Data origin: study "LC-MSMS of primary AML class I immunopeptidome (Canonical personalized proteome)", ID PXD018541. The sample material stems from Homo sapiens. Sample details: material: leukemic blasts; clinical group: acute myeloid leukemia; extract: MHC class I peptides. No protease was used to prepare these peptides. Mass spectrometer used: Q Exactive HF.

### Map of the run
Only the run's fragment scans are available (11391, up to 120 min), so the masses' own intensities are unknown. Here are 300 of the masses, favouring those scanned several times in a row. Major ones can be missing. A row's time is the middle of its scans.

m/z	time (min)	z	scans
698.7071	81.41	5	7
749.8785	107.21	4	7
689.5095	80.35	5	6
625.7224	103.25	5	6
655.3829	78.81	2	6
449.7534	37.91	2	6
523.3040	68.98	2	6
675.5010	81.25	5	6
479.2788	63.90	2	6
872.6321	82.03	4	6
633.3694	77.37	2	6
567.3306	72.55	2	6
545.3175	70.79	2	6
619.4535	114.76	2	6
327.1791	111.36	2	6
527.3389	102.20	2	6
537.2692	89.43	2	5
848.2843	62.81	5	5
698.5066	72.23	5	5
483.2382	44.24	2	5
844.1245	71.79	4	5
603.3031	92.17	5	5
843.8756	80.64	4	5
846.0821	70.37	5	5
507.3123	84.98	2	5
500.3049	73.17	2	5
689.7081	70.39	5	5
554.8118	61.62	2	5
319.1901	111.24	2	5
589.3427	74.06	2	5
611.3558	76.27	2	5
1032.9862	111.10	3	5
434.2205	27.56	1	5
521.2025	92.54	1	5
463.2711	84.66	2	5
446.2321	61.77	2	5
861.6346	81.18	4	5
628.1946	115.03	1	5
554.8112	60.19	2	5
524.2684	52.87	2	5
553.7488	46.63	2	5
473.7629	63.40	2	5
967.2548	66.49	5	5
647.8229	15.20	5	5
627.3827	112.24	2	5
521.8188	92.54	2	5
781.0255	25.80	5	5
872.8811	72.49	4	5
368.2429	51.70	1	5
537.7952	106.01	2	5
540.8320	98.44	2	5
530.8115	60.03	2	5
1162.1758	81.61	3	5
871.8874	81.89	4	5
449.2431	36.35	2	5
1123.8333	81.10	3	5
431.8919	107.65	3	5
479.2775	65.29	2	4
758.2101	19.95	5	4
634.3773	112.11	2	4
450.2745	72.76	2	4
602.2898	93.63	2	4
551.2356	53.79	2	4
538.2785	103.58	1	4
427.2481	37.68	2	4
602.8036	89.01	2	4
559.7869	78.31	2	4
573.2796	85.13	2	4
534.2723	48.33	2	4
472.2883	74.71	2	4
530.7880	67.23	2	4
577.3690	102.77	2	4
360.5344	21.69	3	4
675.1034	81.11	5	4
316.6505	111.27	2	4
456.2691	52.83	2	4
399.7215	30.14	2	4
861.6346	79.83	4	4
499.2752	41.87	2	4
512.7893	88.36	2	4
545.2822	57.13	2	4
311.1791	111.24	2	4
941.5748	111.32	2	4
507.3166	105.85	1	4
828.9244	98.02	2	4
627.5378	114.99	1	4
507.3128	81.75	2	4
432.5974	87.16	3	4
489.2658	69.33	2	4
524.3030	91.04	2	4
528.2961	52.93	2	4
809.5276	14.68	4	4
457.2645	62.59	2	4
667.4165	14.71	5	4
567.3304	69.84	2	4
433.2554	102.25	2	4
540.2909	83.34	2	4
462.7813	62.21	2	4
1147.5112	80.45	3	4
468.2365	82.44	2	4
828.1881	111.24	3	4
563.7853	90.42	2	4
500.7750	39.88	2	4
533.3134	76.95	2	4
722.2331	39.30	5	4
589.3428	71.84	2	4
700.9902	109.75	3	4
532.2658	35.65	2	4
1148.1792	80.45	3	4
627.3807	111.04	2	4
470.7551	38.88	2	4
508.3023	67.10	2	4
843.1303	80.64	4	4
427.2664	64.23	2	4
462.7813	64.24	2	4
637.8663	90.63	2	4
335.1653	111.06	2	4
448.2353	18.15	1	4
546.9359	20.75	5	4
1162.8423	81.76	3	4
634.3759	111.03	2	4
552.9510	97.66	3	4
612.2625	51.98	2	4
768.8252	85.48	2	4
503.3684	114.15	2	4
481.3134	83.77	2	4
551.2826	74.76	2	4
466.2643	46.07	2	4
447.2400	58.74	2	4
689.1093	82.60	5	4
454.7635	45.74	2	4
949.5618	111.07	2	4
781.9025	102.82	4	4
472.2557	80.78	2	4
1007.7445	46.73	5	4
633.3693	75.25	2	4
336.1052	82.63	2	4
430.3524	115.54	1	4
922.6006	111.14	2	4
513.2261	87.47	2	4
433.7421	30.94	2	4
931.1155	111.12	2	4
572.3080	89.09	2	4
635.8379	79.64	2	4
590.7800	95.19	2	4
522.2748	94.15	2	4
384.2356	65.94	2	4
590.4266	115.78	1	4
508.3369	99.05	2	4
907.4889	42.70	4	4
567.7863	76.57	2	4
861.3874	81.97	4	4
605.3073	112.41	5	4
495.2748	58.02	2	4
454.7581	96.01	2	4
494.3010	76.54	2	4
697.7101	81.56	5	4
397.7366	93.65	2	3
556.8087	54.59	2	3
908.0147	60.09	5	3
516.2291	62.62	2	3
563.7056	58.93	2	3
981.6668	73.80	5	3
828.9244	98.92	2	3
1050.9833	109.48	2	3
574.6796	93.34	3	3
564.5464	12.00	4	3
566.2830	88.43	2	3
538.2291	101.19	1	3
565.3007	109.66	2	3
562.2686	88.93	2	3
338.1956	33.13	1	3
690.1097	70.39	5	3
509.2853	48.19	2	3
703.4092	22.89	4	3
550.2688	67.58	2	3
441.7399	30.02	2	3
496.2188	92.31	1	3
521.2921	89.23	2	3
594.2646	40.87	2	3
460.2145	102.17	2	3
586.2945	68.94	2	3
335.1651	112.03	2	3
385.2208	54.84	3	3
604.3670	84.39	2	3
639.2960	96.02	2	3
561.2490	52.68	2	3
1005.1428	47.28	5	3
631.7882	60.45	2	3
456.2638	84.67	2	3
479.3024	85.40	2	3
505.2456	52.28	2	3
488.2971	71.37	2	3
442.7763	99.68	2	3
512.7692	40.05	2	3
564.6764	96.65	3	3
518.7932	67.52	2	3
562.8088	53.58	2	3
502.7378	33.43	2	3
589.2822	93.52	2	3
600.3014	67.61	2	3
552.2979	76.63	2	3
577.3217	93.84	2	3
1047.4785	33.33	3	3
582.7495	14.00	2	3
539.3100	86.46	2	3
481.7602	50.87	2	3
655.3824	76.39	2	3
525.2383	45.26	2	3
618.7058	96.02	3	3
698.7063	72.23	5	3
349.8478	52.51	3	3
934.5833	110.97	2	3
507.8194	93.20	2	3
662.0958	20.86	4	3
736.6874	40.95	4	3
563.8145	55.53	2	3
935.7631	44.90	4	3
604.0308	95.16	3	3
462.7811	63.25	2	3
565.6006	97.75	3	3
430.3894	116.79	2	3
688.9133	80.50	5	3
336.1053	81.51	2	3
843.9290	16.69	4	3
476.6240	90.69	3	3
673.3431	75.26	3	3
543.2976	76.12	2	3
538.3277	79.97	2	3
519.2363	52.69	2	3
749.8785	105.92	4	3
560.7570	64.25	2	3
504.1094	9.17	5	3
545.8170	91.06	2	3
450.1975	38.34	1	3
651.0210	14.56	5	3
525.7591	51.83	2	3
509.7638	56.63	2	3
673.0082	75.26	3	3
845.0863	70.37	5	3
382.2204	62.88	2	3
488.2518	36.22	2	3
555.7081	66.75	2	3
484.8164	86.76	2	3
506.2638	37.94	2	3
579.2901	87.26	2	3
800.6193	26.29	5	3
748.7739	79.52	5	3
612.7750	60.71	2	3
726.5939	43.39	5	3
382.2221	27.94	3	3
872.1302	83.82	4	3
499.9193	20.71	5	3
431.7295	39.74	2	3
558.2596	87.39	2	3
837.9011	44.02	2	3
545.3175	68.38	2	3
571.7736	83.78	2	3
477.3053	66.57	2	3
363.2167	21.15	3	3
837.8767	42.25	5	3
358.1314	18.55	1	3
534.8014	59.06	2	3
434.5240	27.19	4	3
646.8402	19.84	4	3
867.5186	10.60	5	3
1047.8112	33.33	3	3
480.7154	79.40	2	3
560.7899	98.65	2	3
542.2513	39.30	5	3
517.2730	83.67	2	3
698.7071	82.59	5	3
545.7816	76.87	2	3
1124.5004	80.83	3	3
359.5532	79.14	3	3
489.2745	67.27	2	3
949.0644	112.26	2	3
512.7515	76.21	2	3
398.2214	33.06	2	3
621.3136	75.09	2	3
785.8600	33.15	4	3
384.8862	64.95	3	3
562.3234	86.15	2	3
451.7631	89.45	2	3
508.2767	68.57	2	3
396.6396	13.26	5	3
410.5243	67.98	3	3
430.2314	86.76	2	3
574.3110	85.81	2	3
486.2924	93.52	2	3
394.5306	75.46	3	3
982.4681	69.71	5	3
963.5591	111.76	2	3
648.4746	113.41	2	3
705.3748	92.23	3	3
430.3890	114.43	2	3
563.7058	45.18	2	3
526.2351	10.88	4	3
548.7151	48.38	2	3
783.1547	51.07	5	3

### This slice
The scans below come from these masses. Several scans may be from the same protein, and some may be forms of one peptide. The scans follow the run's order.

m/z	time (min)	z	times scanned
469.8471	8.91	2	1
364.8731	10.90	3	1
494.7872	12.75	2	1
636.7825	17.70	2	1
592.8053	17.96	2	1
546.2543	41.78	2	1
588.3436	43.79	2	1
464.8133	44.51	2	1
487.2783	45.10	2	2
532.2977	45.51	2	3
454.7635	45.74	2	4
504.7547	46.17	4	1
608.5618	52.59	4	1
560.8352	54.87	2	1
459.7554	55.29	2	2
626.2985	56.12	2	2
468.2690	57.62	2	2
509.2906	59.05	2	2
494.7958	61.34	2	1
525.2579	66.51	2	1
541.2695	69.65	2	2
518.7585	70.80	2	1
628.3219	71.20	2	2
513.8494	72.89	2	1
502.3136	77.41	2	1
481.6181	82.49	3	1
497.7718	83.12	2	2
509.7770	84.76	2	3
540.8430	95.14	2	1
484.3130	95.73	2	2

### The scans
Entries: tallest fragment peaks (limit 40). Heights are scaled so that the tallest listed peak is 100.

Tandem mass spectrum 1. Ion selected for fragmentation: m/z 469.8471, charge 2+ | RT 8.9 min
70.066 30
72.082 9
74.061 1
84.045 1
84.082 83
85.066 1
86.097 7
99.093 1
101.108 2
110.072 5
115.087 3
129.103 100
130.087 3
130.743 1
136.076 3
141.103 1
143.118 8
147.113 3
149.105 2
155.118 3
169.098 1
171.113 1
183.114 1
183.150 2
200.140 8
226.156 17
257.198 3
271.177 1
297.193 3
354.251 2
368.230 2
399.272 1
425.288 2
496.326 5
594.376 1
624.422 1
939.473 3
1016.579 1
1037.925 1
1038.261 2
Fragment annotation:
y4^2+ 257.198
b2 +KA 200.140
b2-NH3 183.114
a1 101.108
immonium K-NH3 84.082
immonium L/I 86.097
Ranked matches: {"KAILRILI-[-0.9840]": 0.90}
Protein: Sphingosine-1-phosphate phosphatase 1 (SGPP1, Q9BX95)

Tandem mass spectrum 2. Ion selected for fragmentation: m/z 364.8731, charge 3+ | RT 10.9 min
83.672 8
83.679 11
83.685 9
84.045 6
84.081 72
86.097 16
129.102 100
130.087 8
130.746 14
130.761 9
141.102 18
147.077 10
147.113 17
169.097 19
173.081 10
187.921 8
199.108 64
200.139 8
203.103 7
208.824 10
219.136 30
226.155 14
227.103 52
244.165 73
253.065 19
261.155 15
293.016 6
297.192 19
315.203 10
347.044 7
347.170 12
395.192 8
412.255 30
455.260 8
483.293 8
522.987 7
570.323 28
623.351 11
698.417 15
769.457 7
Fragment annotation:
y1 +K 147.113
y2 +P 244.165
y3 +A 315.203
y4 +P 412.255
y5 +A 483.293
y6 +S 570.323
y7 +K 698.417
y8 +A 769.457
b2 +PE 227.103
b4 +PA 395.192
y1-H2O 129.102
y1-NH3 130.087
y2-H2O 226.155
y3-H2O 297.192
a2 199.108
int PAKSA 455.260
immonium E-H2O 84.045
immonium K-NH3 84.081
Ranked matches: {"PEPAKSAPAPK": 0.99}
Protein: Histone H2B type 1-K (H2BC12, O60814) (or a close relative)

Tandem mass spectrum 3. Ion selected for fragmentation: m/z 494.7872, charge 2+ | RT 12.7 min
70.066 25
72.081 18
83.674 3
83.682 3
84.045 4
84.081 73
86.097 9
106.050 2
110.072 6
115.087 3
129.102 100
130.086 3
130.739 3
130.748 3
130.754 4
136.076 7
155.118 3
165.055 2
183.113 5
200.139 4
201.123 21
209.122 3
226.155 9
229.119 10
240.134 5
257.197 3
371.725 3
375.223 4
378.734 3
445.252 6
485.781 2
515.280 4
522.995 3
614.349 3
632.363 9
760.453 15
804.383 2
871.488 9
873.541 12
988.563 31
Fragment annotation:
y3 +KEV 375.223
y5 +EK 632.363
y6 +K 760.453
y7 +L 873.541
b2 +DL 229.119
b5 +KEK 614.349
b6^2+ +K 371.725
b7 +E 871.488
a2 201.123
parent-H2O^2+ 485.781
parent 988.563
int EKKE 515.280
immonium V 72.081
immonium E-H2O 84.045
immonium K-NH3 84.081
immonium L/I 86.097
Ranked matches: {"DLKEKKEV": 0.85, "VEEKKKEV": 0.15}
Another sequence also explains some of the peaks.
Protein: Prothymosin alpha (PTMA, P06454)

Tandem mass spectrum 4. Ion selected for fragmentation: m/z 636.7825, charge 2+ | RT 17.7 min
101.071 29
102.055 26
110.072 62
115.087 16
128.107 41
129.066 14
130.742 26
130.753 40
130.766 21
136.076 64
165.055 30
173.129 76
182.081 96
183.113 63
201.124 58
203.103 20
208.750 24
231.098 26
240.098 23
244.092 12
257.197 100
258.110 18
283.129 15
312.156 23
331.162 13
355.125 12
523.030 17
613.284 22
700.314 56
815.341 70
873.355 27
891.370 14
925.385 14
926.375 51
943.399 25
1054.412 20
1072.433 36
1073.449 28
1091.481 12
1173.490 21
Fragment annotation:
y1 +Y 182.081
y2 +T 283.129
y5 +KDS 613.284
y6 +S 700.314
y7 +D 815.341
y8 +Q 943.399
y9 +E 1072.433
y10 +T 1173.490
b2 +VT 201.124
b10 1091.481
y8-H2O 925.385
y8-NH3 926.375
b2-H2O 183.113
b3-H2O 312.156
a2 173.129
int TE-CO 203.103
int TE 231.098
int EQ-H2O 240.098
int QD 244.092
int EQ 258.110
int DSK 331.162
immonium Q 101.071
immonium E 102.055
immonium Y 136.076
Ranked matches: {"VTEQDSKDSTY": 0.99}
Protein: Immunoglobulin kappa constant (IGKC, P01834) (or a close relative)

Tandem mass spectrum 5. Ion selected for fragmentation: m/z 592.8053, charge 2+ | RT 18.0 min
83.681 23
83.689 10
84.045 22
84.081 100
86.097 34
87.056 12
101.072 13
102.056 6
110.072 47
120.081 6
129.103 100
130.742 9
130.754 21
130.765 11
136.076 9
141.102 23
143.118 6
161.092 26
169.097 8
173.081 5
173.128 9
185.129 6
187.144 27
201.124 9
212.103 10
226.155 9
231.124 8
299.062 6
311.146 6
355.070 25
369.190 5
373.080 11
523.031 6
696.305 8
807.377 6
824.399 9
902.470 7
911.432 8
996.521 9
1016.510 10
Fragment annotation:
y2 +AA 161.092
y9 902.470
y10 +N 1016.510
b2 +AP 169.097
b7 696.305
b8 +K 824.399
b9 +S 911.432
b8-NH3 807.377
a2 141.102
immonium Q-NH3 84.045
immonium K-NH3 84.081
immonium L/I 86.097
immonium N 87.056
immonium Q 101.072
Ranked matches: {"APNNGQNKSLAA": 0.99}
Protein: REST corepressor 1 (RCOR1, Q9UKL0)

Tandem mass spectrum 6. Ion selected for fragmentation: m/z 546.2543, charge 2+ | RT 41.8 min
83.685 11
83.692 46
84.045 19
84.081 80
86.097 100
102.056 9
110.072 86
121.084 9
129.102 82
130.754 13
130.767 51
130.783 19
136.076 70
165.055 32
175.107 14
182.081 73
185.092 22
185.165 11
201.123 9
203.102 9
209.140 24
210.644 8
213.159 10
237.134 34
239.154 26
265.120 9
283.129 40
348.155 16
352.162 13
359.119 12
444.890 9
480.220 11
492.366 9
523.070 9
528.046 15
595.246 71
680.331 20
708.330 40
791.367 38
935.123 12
Fragment annotation:
y1 +Y 182.081
y2 +T 283.129
b2 +HV 237.134
b3 +D 352.162
b4 +Q 480.220
b5 +D 595.246
b6 +L 708.330
y2-H2O 265.120
b7-H2O 791.367
a2 209.140
a6 680.331
int TT-CO 175.107
int TT-H2O 185.092
int TT 203.102
int DQD 359.119
immonium Q-NH3 84.045
immonium L/I 86.097
immonium H 110.072
immonium Y 136.076
Ranked matches: {"HVDQDLTTY": 0.99}
Protein: Cyclin-dependent kinase 6 (CDK6, Q00534)

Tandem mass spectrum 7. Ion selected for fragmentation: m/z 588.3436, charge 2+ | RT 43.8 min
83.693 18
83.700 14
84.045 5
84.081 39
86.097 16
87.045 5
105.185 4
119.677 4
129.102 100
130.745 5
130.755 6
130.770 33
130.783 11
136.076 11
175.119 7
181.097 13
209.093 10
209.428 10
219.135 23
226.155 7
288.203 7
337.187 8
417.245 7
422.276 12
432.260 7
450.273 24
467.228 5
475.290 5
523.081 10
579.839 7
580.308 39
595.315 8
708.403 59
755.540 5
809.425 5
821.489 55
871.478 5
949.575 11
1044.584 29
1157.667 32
Fragment annotation:
y2 +RL 288.203
y3 +E 417.245
y4 +Y 580.308
y5 +K 708.403
y6 +L 821.489
y7 +K 949.575
y7^2+ 475.290
b8 1044.584
b2-H2O 209.093
b3-H2O 337.187
b4-H2O 450.273
int PK 226.155
immonium E-H2O 84.045
immonium K-NH3 84.081
immonium L/I 86.097
immonium Y 136.076
Ranked matches: {"EPKLKYERL": 0.99}
Protein: Vacuolar protein sorting-associated protein 41 homolog (VPS41, P49754)

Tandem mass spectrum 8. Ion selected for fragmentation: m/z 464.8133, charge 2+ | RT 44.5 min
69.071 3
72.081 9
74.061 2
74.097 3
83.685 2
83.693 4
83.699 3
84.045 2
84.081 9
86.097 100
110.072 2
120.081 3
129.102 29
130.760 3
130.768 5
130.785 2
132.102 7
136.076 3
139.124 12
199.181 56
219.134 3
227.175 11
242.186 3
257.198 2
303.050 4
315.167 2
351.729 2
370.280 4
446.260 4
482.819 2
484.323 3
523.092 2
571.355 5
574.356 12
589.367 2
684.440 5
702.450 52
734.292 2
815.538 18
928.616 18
Fragment annotation:
y1 +L 132.102
y2 +S 219.134
y5 +LGG 446.260
y6 +K 574.356
y7 +K 702.450
y7^2+ 351.729
y8 +I 815.538
b2 +II 227.175
b4^2+ +KK 242.186
y4-H2O 315.167
y7-H2O 684.440
a2 199.181
parent 928.616
int KK 257.198
int IKK 370.280
immonium K-NH3 84.081
immonium L/I 86.097
Ranked matches: {"IIKKLGGSL": 0.95}
Protein: T-complex protein 1 subunit beta (CCT2, P78371)

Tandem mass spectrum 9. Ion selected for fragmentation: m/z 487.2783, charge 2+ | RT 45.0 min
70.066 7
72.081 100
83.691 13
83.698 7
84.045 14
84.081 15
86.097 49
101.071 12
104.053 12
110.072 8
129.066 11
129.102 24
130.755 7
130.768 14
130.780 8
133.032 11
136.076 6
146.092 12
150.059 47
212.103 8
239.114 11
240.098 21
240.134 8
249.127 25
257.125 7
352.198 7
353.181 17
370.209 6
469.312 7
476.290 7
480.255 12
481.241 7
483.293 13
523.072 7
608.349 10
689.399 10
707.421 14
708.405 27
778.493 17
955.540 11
Fragment annotation:
y1 +M 150.059
y2 +V 249.127
y4 +KV 476.290
b2 +QQ 257.125
b3 +I 370.209
b2-H2O 239.114
b2-NH3 240.098
b3-H2O 352.198
b3-NH3 353.181
b4-H2O 480.255
b4-NH3 481.241
b5-H2O 608.349
b6-H2O 707.421
b6-NH3 708.405
a1 101.071
int IQKV 469.312
immonium V 72.081
immonium Q-NH3 84.045
immonium K-NH3 84.081
immonium L/I 86.097
immonium M 104.053
Ranked matches: {"QQIQKVVM": 0.99}
Protein: Eukaryotic initiation factor 4A-I (EIF4A1, P60842)

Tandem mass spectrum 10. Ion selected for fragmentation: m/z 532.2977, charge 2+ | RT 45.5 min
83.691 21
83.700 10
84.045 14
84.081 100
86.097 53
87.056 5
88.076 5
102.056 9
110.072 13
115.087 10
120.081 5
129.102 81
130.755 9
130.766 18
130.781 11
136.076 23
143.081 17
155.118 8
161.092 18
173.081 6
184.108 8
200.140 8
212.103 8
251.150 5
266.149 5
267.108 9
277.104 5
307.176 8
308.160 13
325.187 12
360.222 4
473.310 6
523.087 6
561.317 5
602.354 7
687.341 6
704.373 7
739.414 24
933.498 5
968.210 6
Fragment annotation:
y2 +AA 161.092
y4 +KA 360.222
y5 +L 473.310
y6 +E 602.354
y7 +H 739.414
b2 +NP 212.103
b3 +L 325.187
b6 +HEL 704.373
y2-H2O 143.081
b3-H2O 307.176
b3-NH3 308.160
b6-NH3 687.341
a1 87.056
a2 184.108
immonium E-H2O 84.045
immonium K-NH3 84.081
immonium L/I 86.097
immonium E 102.056
immonium H 110.072
Ranked matches: {"NPLHELKAAA": 0.99}
Protein: Zinc transporter ZIP6 (SLC39A6, Q13433)

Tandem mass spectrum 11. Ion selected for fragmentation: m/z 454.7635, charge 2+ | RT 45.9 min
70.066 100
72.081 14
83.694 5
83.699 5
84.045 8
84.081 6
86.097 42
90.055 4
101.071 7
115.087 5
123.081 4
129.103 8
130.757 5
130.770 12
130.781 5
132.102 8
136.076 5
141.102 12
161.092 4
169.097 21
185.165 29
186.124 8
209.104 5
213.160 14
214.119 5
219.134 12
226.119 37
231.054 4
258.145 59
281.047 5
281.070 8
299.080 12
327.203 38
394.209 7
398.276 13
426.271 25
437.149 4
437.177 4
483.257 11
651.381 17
Fragment annotation:
y1 +A 90.055
y2 +A 161.092
y3 +P 258.145
y5 +PQ 483.257
b2 +IV 213.160
b3 +N 327.203
b4 +V 426.271
b6 +PQ 651.381
a2 185.165
a4 398.276
int PA-CO 141.102
int PA 169.097
int VN-CO 186.124
int VN 214.119
int PQ 226.119
int PQPA 394.209
immonium P 70.066
immonium V 72.081
immonium Q-NH3 84.045
immonium L/I 86.097
immonium Q 101.071
Ranked matches: {"IVNVPQPAA": 0.99}
Protein: Transcriptional activator Myb (MYB, P10242)

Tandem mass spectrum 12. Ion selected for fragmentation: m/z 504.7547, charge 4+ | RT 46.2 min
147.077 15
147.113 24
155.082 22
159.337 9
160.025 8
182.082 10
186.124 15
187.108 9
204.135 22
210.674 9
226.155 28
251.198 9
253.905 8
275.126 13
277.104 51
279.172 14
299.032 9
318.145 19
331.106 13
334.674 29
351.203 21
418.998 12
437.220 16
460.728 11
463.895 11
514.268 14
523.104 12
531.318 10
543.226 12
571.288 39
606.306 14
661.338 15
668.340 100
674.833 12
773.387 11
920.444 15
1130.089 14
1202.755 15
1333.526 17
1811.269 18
Fragment annotation:
y1 +K 147.113
y2 +G 204.135
y3 +F 351.203
y4 +Y 514.268
y5 +G 571.288
y6 +P 668.340
y6^2+ 334.674
b2 +HH 275.126
b7 920.444
b7^2+ 460.728
b9^2+ +KY 606.306
b10^2+ +H 674.833
y2-H2O 186.124
y2-NH3 187.108
int PG 155.082
int PGY 318.145
Ranked matches: {"HHRINFDKYHPGYFGK": 0.98}
Protein: Large ribosomal subunit protein uL15 (RPL27A, P46776)

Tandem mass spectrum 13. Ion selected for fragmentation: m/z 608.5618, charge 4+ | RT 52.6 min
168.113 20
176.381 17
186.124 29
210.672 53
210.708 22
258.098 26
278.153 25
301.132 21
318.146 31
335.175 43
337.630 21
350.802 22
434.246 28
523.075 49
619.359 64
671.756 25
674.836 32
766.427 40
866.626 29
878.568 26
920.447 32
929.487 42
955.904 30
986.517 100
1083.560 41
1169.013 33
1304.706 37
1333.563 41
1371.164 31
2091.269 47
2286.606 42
Against scan 12, the neutral mass is about 415.23 Da heavier. Shared peaks include scan 12's b7 and b10^2+. Shifted by that mass: scan 12's y2 to 619.359 (y6 here), y3 to 766.427 (y7 here), y4 to 929.487 (y8 here), y5 to 986.517 (y9 here), y6 to 1083.560 (y10 here).
Fragment annotation:
y2 +MK 278.153
y3 +G 335.175
y4 +V 434.246
y6 +GK 619.359
y7 +F 766.427
y8 +Y 929.487
y9 +G 986.517
y10 +P 1083.560
b7 920.447
b10^2+ +KYH 674.836
y3-NH3 318.146
int GK 186.124
int YH 301.132
Ranked matches: {"HHRINFDKYHPGYFGKVGMK": 0.90}
Protein: Large ribosomal subunit protein uL15 (RPL27A, P46776)

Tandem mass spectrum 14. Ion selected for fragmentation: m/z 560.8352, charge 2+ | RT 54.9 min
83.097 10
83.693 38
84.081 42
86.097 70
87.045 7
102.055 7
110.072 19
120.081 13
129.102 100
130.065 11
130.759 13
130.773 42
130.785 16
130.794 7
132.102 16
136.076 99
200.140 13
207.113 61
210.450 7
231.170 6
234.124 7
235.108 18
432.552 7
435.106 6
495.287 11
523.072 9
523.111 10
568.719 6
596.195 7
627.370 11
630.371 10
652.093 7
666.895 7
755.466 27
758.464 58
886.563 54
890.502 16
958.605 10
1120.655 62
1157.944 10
Fragment annotation:
y1 +L 132.102
y2 +V 231.170
y5 +RGW 630.371
y6 +K 758.464
y7 +K 886.563
b2 +YA 235.108
b7 890.502
b8^2+ +V 495.287
a2 207.113
parent 1120.655
int AK 200.140
immonium K-NH3 84.081
immonium L/I 86.097
immonium Y 136.076
Ranked matches: {"YAKKRGWVL": 0.99}
Protein: 26S proteasome non-ATPase regulatory subunit 8 (PSMD8, P48556)

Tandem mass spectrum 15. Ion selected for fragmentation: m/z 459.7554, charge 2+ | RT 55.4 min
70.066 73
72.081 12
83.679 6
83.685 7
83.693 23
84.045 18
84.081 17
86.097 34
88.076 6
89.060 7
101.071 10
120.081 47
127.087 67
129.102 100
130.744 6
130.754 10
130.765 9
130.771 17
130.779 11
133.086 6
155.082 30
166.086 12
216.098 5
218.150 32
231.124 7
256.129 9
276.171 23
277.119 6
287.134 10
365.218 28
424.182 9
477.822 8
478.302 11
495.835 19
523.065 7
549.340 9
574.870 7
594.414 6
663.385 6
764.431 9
Fragment annotation:
y2 +KA 218.150
y3 +F 365.218
y4 +I 478.302
y5 +A 549.340
y6 +N 663.385
y7 +T 764.431
b2 +GP 155.082
b3 +T 256.129
b5-NH3 424.182
a2 127.087
int TN 216.098
int FK 276.171
int TNA 287.134
immonium P 70.066
immonium K-NH3 84.081
immonium L/I 86.097
immonium F 120.081
Ranked matches: {"GPTNAIFKA": 0.99}
Protein: Poly(rC)-binding protein 1 (PCBP1, Q15365) (or a close relative)

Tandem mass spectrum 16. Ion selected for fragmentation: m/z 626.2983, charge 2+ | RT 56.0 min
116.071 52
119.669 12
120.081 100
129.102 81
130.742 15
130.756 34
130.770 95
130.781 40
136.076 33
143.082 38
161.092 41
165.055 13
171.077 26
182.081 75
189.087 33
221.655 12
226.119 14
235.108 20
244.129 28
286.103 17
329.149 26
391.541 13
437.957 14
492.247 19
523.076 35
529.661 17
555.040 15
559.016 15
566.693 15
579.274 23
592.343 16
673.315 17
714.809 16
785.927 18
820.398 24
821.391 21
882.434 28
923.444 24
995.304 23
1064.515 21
Fragment annotation:
y1 +Y 182.081
y2 +F 329.149
y5 +KTD 673.315
y6 +F 820.398
b2 +ST 189.087
b5 +DKF 579.274
b8 +KTD 923.444
b2-H2O 171.077
b3-H2O 286.103
a2 161.092
int TDKF 492.247
immonium F 120.081
immonium Y 136.076
Ranked matches: {"STDKFKTDFY": 0.99}
Protein: COP9 signalosome complex subunit 6 (COPS6, Q7L5N1)

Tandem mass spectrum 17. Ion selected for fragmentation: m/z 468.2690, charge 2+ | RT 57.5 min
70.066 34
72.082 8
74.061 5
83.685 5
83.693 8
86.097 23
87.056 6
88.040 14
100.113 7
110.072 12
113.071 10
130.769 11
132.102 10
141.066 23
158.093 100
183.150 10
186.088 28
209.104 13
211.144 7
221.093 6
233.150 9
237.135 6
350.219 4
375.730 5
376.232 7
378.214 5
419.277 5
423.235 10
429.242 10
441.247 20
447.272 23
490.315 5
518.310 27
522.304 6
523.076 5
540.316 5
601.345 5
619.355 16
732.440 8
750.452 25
Fragment annotation:
y1 +L 132.102
y2 +T 233.150
y4 +HA 441.247
y5 +V 540.316
y7 +PL 750.452
y7^2+ 375.730
b2 +NA 186.088
y4-H2O 423.235
y5-H2O 522.304
y7-H2O 732.440
b4-H2O 378.214
a1 87.056
a2 158.093
int PL-CO 183.150
int HA 209.104
int PL 211.144
int VH 237.135
int LVH 350.219
int PLVH 447.272
int PLVHA 518.310
int PLVHAT 619.355
immonium P 70.066
immonium V 72.082
immonium T 74.061
immonium L/I 86.097
immonium H 110.072
Ranked matches: {"NAPLVHATL": 0.99}
Protein: Exportin-1 (XPO1, O14980)

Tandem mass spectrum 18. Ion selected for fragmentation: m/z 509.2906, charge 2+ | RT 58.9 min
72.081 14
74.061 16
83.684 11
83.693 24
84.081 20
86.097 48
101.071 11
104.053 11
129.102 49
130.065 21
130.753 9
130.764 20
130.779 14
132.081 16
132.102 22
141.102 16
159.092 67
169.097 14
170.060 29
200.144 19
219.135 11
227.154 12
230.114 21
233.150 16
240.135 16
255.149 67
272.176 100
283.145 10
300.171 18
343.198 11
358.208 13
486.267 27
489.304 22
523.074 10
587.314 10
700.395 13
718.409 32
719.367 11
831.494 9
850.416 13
Fragment annotation:
y1 +L 132.102
y2 +T 233.150
y4 +KQ 489.304
y6 +TQ 718.409
y7 +L 831.494
b2 +WL 300.171
y3-H2O 343.198
y6-H2O 700.395
a2 272.176
int TQ 230.114
int TQK 358.208
int TQKQ 486.267
immonium T 74.061
immonium K-NH3 84.081
immonium L/I 86.097
immonium Q 101.071
immonium W 159.092
Ranked matches: {"WLTQKQTL": 0.99}
Protein: Nuclear receptor coactivator 4 (NCOA4, Q13772)

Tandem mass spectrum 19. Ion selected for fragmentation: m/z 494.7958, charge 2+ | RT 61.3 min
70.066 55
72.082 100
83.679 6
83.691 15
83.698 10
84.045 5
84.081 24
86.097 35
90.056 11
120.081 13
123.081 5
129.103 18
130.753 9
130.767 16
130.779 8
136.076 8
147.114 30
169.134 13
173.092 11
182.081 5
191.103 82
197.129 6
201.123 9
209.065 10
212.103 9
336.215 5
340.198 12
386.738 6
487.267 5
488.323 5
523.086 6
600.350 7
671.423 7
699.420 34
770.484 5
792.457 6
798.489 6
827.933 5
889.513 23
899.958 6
Fragment annotation:
y1 +A 90.056
y2 +T 191.103
y7 792.457
y8 +P 889.513
b2 +VP 197.129
b6 699.420
b7 +V 798.489
y2-H2O 173.092
a2 169.134
a6 671.423
int VT 201.123
int PN 212.103
int PNK 340.198
int PNKF 487.267
int KFLV 488.323
int PNKFL 600.350
immonium P 70.066
immonium V 72.082
immonium K-NH3 84.081
immonium L/I 86.097
immonium F 120.081
Ranked matches: {"VPNKFLVTA": 0.99}
Protein: Alpha- and gamma-adaptin-binding protein p34 (AAGAB, Q6PD74)

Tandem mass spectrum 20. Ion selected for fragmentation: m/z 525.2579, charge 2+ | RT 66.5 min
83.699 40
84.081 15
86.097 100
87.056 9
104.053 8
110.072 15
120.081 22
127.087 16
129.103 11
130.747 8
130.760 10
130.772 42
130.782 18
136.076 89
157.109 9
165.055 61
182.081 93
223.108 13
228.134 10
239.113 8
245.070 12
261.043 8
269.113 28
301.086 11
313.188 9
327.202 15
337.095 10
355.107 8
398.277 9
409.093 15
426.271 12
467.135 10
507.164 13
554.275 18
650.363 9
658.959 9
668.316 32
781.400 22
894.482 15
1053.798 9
Fragment annotation:
y1 +Y 182.081
y2 +S 269.113
b5 554.275
b6 +N 668.316
b7 +L 781.400
int LN 228.134
int TH 239.113
immonium L/I 86.097
immonium N 87.056
immonium M 104.053
immonium H 110.072
immonium Y 136.076
Ranked matches: {"AMTHLNLSY": 0.90}
Protein: Zinc finger SWIM domain-containing protein 6 (ZSWIM6, Q9HCJ5)

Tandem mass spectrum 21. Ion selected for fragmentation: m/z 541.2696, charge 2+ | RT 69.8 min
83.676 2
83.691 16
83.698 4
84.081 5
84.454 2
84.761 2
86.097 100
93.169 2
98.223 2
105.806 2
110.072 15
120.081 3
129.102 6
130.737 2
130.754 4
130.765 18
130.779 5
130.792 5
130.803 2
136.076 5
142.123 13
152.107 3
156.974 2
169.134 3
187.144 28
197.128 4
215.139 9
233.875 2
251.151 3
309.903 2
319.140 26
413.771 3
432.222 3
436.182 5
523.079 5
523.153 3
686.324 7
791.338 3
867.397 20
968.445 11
Fragment annotation:
y2 +HY 319.140
y3 +L 432.222
y7 867.397
y8 +T 968.445
b2 +IT 215.139
b2-H2O 197.128
a2 187.144
int LH 251.151
int SSNF 436.182
immonium L/I 86.097
immonium H 110.072
immonium F 120.081
immonium Y 136.076
Ranked matches: {"ITSSNFLHY": 0.99}
Protein: Tectonic-like complex member MKS1 (MKS1, Q9NXB0)

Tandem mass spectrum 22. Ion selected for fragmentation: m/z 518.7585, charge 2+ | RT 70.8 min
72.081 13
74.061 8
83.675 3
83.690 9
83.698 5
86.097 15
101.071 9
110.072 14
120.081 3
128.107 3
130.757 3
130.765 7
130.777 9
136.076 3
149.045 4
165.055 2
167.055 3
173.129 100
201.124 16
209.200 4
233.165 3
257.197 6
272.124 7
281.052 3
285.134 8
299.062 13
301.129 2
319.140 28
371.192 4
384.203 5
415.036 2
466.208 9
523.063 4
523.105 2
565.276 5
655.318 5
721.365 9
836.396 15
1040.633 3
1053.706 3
Fragment annotation:
y2 +HY 319.140
y3 +F 466.208
y4 +V 565.276
y6 +GV 721.365
y7 +D 836.396
b2 +TV 201.124
y2-H2O 301.129
a1 74.061
a2 173.129
int VDG 272.124
int FH 285.134
int VDGV 371.192
int VFH 384.203
immonium V 72.081
immonium H 110.072
immonium F 120.081
immonium Y 136.076
Ranked matches: {"TVDGVVFHY": 0.99}
Protein: Versican core protein (VCAN, P13611)

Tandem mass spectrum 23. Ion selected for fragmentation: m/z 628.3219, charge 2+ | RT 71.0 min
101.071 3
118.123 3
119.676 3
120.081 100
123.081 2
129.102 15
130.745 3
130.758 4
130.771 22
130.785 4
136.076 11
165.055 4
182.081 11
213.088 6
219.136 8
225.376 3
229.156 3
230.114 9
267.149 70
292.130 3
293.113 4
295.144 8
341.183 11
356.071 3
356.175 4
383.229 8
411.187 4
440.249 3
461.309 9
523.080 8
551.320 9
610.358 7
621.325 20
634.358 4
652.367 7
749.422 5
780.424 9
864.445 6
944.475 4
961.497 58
Fragment annotation:
y1 +Y 182.081
y3 +TQ 411.187
y5 +PI 621.325
y6 +K 749.422
y7 +D 864.445
y8 +P 961.497
b2 +FF 295.144
y2-H2O 292.130
y2-NH3 293.113
y8-NH3 944.475
a2 267.149
int PD 213.088
int TQ 230.114
int PDK 341.183
int PITQ 440.249
int PDKPI 551.320
int PDKPIT 652.367
immonium Q 101.071
immonium F 120.081
immonium Y 136.076
Ranked matches: {"FFPDKPITQY": 0.99}
Protein: Dolichyl-diphosphooligosaccharide--protein glycosyltransferase 48 kDa subunit (DDOST, P39656)

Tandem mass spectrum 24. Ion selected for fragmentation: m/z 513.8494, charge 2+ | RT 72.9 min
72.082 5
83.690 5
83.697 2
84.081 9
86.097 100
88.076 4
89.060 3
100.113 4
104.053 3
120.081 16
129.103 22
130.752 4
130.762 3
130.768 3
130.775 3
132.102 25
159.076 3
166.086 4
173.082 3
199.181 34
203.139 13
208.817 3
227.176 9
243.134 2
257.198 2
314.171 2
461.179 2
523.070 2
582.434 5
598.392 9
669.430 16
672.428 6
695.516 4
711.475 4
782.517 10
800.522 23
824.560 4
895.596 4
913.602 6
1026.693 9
Fragment annotation:
y1 +L 132.102
y2 +A 203.139
y6 672.428
y7 +K 800.522
y8 +L 913.602
b2 +IL 227.176
b5 +KKV 582.434
b6 +L 695.516
b7 +E 824.560
b8 +A 895.596
y3-H2O 314.171
y7-H2O 782.517
a2 199.181
parent 1026.693
int LE 243.134
int KK 257.198
immonium V 72.082
immonium K-NH3 84.081
immonium L/I 86.097
Ranked matches: {"ILKKVLEAL": 0.99}
Protein: Proliferating cell nuclear antigen (PCNA, P12004)

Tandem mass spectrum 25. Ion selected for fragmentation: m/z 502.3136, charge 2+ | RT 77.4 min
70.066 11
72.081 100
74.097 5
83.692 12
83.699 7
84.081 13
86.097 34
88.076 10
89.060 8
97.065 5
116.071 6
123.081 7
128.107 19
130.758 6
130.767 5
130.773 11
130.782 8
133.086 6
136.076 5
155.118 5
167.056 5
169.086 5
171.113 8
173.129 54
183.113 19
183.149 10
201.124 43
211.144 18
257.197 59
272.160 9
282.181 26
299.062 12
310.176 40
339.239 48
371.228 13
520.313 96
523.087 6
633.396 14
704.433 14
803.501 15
Fragment annotation:
y2 +KY 310.176
y4 +PL 520.313
y5 +I 633.396
y6 +A 704.433
y7 +V 803.501
b2 +VT 201.124
b4 +VA 371.228
b2-H2O 183.113
b3-H2O 282.181
a2 173.129
int VA 171.113
int IP-CO 183.149
int IP 211.144
int TVA 272.160
int PLK 339.239
immonium P 70.066
immonium V 72.081
immonium K-NH3 84.081
immonium L/I 86.097
immonium Y 136.076
Ranked matches: {"VTVAIPLKY": 0.99}
Protein: Integrin alpha-4 (ITGA4, P13612)

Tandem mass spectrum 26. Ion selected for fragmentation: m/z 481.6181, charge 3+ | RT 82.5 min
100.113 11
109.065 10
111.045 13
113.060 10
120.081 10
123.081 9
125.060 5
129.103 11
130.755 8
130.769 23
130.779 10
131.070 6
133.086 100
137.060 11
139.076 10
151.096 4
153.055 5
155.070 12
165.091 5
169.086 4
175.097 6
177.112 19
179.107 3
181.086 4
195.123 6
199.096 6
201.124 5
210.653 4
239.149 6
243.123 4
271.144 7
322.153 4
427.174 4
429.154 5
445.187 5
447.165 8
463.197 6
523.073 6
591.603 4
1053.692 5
Fragment annotation: none
Ranked matches: unassigned

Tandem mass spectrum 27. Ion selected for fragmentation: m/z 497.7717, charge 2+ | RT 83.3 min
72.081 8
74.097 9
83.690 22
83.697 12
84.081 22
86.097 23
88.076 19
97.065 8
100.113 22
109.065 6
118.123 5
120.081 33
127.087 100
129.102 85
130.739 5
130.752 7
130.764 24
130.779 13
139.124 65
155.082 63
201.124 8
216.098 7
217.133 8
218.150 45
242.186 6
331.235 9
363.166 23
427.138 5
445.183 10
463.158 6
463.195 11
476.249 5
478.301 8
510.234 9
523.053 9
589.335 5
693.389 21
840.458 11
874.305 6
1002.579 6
Fragment annotation:
y2 +KA 218.150
y3 +I 331.235
y4 +F 478.301
y6 +SQ 693.389
y7 +F 840.458
b2 +GP 155.082
y2-NH3 201.124
y5-NH3 589.335
a2 127.087
int SQ 216.098
int IK 242.186
int FSQ 363.166
int SQFI 476.249
int FSQF 510.234
immonium K-NH3 84.081
immonium L/I 86.097
immonium F 120.081
Ranked matches: {"GPFSQFIKA": 0.99}
Protein: Fibronectin type III domain-containing protein 3B (FNDC3B, Q53EP0)

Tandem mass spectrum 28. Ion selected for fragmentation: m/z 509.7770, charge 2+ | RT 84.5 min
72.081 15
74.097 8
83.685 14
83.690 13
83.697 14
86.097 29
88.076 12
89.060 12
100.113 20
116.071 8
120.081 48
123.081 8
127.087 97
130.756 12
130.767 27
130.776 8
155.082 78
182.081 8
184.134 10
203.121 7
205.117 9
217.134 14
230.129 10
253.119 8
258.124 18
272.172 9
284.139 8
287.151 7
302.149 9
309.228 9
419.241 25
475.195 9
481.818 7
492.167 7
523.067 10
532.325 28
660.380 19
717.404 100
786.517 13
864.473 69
Fragment annotation:
y1 +P 116.071
y2 +R 272.172
y3 +F 419.241
y4 +I 532.325
y5 +Q 660.380
y6 +G 717.404
y7 +F 864.473
b2 +GP 155.082
b3 +F 302.149
b3-H2O 284.139
a2 127.087
immonium L/I 86.097
immonium F 120.081
Ranked matches: {"GPFGQIFRP": 0.60, "GPFGQLFRP": 0.40}
Mass alone cannot separate the I and L versions.
Protein: Tubulin beta chain (TUBB, P07437) (or a close relative)

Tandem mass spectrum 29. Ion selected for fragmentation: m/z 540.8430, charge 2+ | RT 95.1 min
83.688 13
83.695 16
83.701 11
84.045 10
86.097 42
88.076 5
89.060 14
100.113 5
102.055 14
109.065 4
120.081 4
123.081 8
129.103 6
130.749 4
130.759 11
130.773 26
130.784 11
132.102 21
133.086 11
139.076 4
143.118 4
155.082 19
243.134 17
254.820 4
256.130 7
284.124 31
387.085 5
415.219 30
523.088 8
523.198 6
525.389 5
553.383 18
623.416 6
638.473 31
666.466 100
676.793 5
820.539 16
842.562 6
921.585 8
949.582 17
Fragment annotation:
y1 +L 132.102
y4 +PGE 415.219
b5 553.383
b6 +L 666.466
b8 +PG 820.539
b9 +E 949.582
y2-H2O 243.134
a2 143.118
a5 525.389
a6 638.473
a9 921.585
int PG 155.082
int PGE 284.124
immonium E-H2O 84.045
immonium L/I 86.097
immonium E 102.055
Ranked matches: {"AVRLLLPGEL": 0.90}
Protein: Histone H2B type 1-K (H2BC12, O60814) (or a close relative)

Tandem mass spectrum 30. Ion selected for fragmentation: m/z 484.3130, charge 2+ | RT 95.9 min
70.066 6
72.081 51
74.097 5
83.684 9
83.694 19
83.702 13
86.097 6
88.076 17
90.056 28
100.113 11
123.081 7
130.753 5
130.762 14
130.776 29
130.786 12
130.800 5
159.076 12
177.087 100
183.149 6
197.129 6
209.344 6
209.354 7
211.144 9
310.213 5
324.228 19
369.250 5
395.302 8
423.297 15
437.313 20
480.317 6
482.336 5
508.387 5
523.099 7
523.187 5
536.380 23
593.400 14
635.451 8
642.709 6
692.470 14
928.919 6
Fragment annotation:
y1 +A 90.056
y2 +S 177.087
b2 +VP 197.129
b3 +L 310.213
b4 +L 423.297
b5 +I 536.380
b6 +V 635.451
b7 +G 692.470
y2-H2O 159.076
a4 395.302
a5 508.387
int PL-CO 183.149
int PL 211.144
int PLL 324.228
int IVGV 369.250
int PLLI 437.313
int PLLIVG 593.400
immonium P 70.066
immonium V 72.081
immonium L/I 86.097
Ranked matches: {"VPLLIVGVSA": 0.99}
Protein: Adhesion G protein-coupled receptor E5 (ADGRE5, P48960)

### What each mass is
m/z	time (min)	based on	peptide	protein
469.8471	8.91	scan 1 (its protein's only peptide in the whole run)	KAILRILI-[-0.9840]	SGPP1 (rests on one peptide)
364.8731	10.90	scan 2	PEPAKSAPAPK	H2BC12 (or a close relative)
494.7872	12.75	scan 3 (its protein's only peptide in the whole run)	DLKEKKEV	PTMA (rests on one peptide)
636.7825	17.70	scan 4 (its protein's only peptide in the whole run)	VTEQDSKDSTY	IGKC (or a close relative) (rests on one peptide)
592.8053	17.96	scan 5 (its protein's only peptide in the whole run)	APNNGQNKSLAA	RCOR1 (rests on one peptide)
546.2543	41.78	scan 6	HVDQDLTTY	CDK6
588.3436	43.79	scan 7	EPKLKYERL	VPS41
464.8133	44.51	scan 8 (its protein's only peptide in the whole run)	IIKKLGGSL	CCT2 (rests on one peptide)
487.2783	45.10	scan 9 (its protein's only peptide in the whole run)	QQIQKVVM	EIF4A1 (rests on one peptide)
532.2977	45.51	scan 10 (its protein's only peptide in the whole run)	NPLHELKAAA	SLC39A6 (rests on one peptide)
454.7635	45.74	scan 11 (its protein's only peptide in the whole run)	IVNVPQPAA	MYB (rests on one peptide)
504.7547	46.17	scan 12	HHRINFDKYHPGYFGK	RPL27A
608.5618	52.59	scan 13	HHRINFDKYHPGYFGKVGMK	RPL27A
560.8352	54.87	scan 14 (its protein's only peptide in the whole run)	YAKKRGWVL	PSMD8 (rests on one peptide)
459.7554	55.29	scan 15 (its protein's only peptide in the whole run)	GPTNAIFKA	PCBP1 (or a close relative) (rests on one peptide)
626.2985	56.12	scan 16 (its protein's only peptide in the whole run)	STDKFKTDFY	COPS6 (rests on one peptide)
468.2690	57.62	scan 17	NAPLVHATL	XPO1
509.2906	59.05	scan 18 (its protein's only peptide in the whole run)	WLTQKQTL	NCOA4 (rests on one peptide)
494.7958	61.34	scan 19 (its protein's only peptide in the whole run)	VPNKFLVTA	AAGAB (rests on one peptide)
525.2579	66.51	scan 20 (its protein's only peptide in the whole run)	AMTHLNLSY	ZSWIM6 (rests on one peptide)
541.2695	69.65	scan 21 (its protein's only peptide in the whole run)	ITSSNFLHY	MKS1 (rests on one peptide)
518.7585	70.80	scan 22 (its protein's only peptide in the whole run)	TVDGVVFHY	VCAN (rests on one peptide)
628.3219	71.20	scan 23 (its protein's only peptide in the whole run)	FFPDKPITQY	DDOST (rests on one peptide)
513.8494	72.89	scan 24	ILKKVLEAL	PCNA
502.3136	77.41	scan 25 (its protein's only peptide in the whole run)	VTVAIPLKY	ITGA4 (rests on one peptide)
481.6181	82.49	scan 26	unassigned	-
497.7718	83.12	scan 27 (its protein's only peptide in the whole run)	GPFSQFIKA	FNDC3B (rests on one peptide)
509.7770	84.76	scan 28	GPFGQIFRP (I or L uncertain)	TUBB (or a close relative)
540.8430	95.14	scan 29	AVRLLLPGEL	H2BC12 (or a close relative)
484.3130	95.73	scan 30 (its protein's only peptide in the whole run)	VPLLIVGVSA	ADGRE5 (rests on one peptide)

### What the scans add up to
- Scans 2 and 29: 2 peptides of Histone H2B type 1-K (H2BC12, O60814). These scans cover residues 2-12 and 98-107 of its 126 residues. Each could also come from a close relative.
- Scans 12 and 13: 2 peptides of Large ribosomal subunit protein uL15 (RPL27A, P46776). These scans cover residues 40-59 of its 148 residues.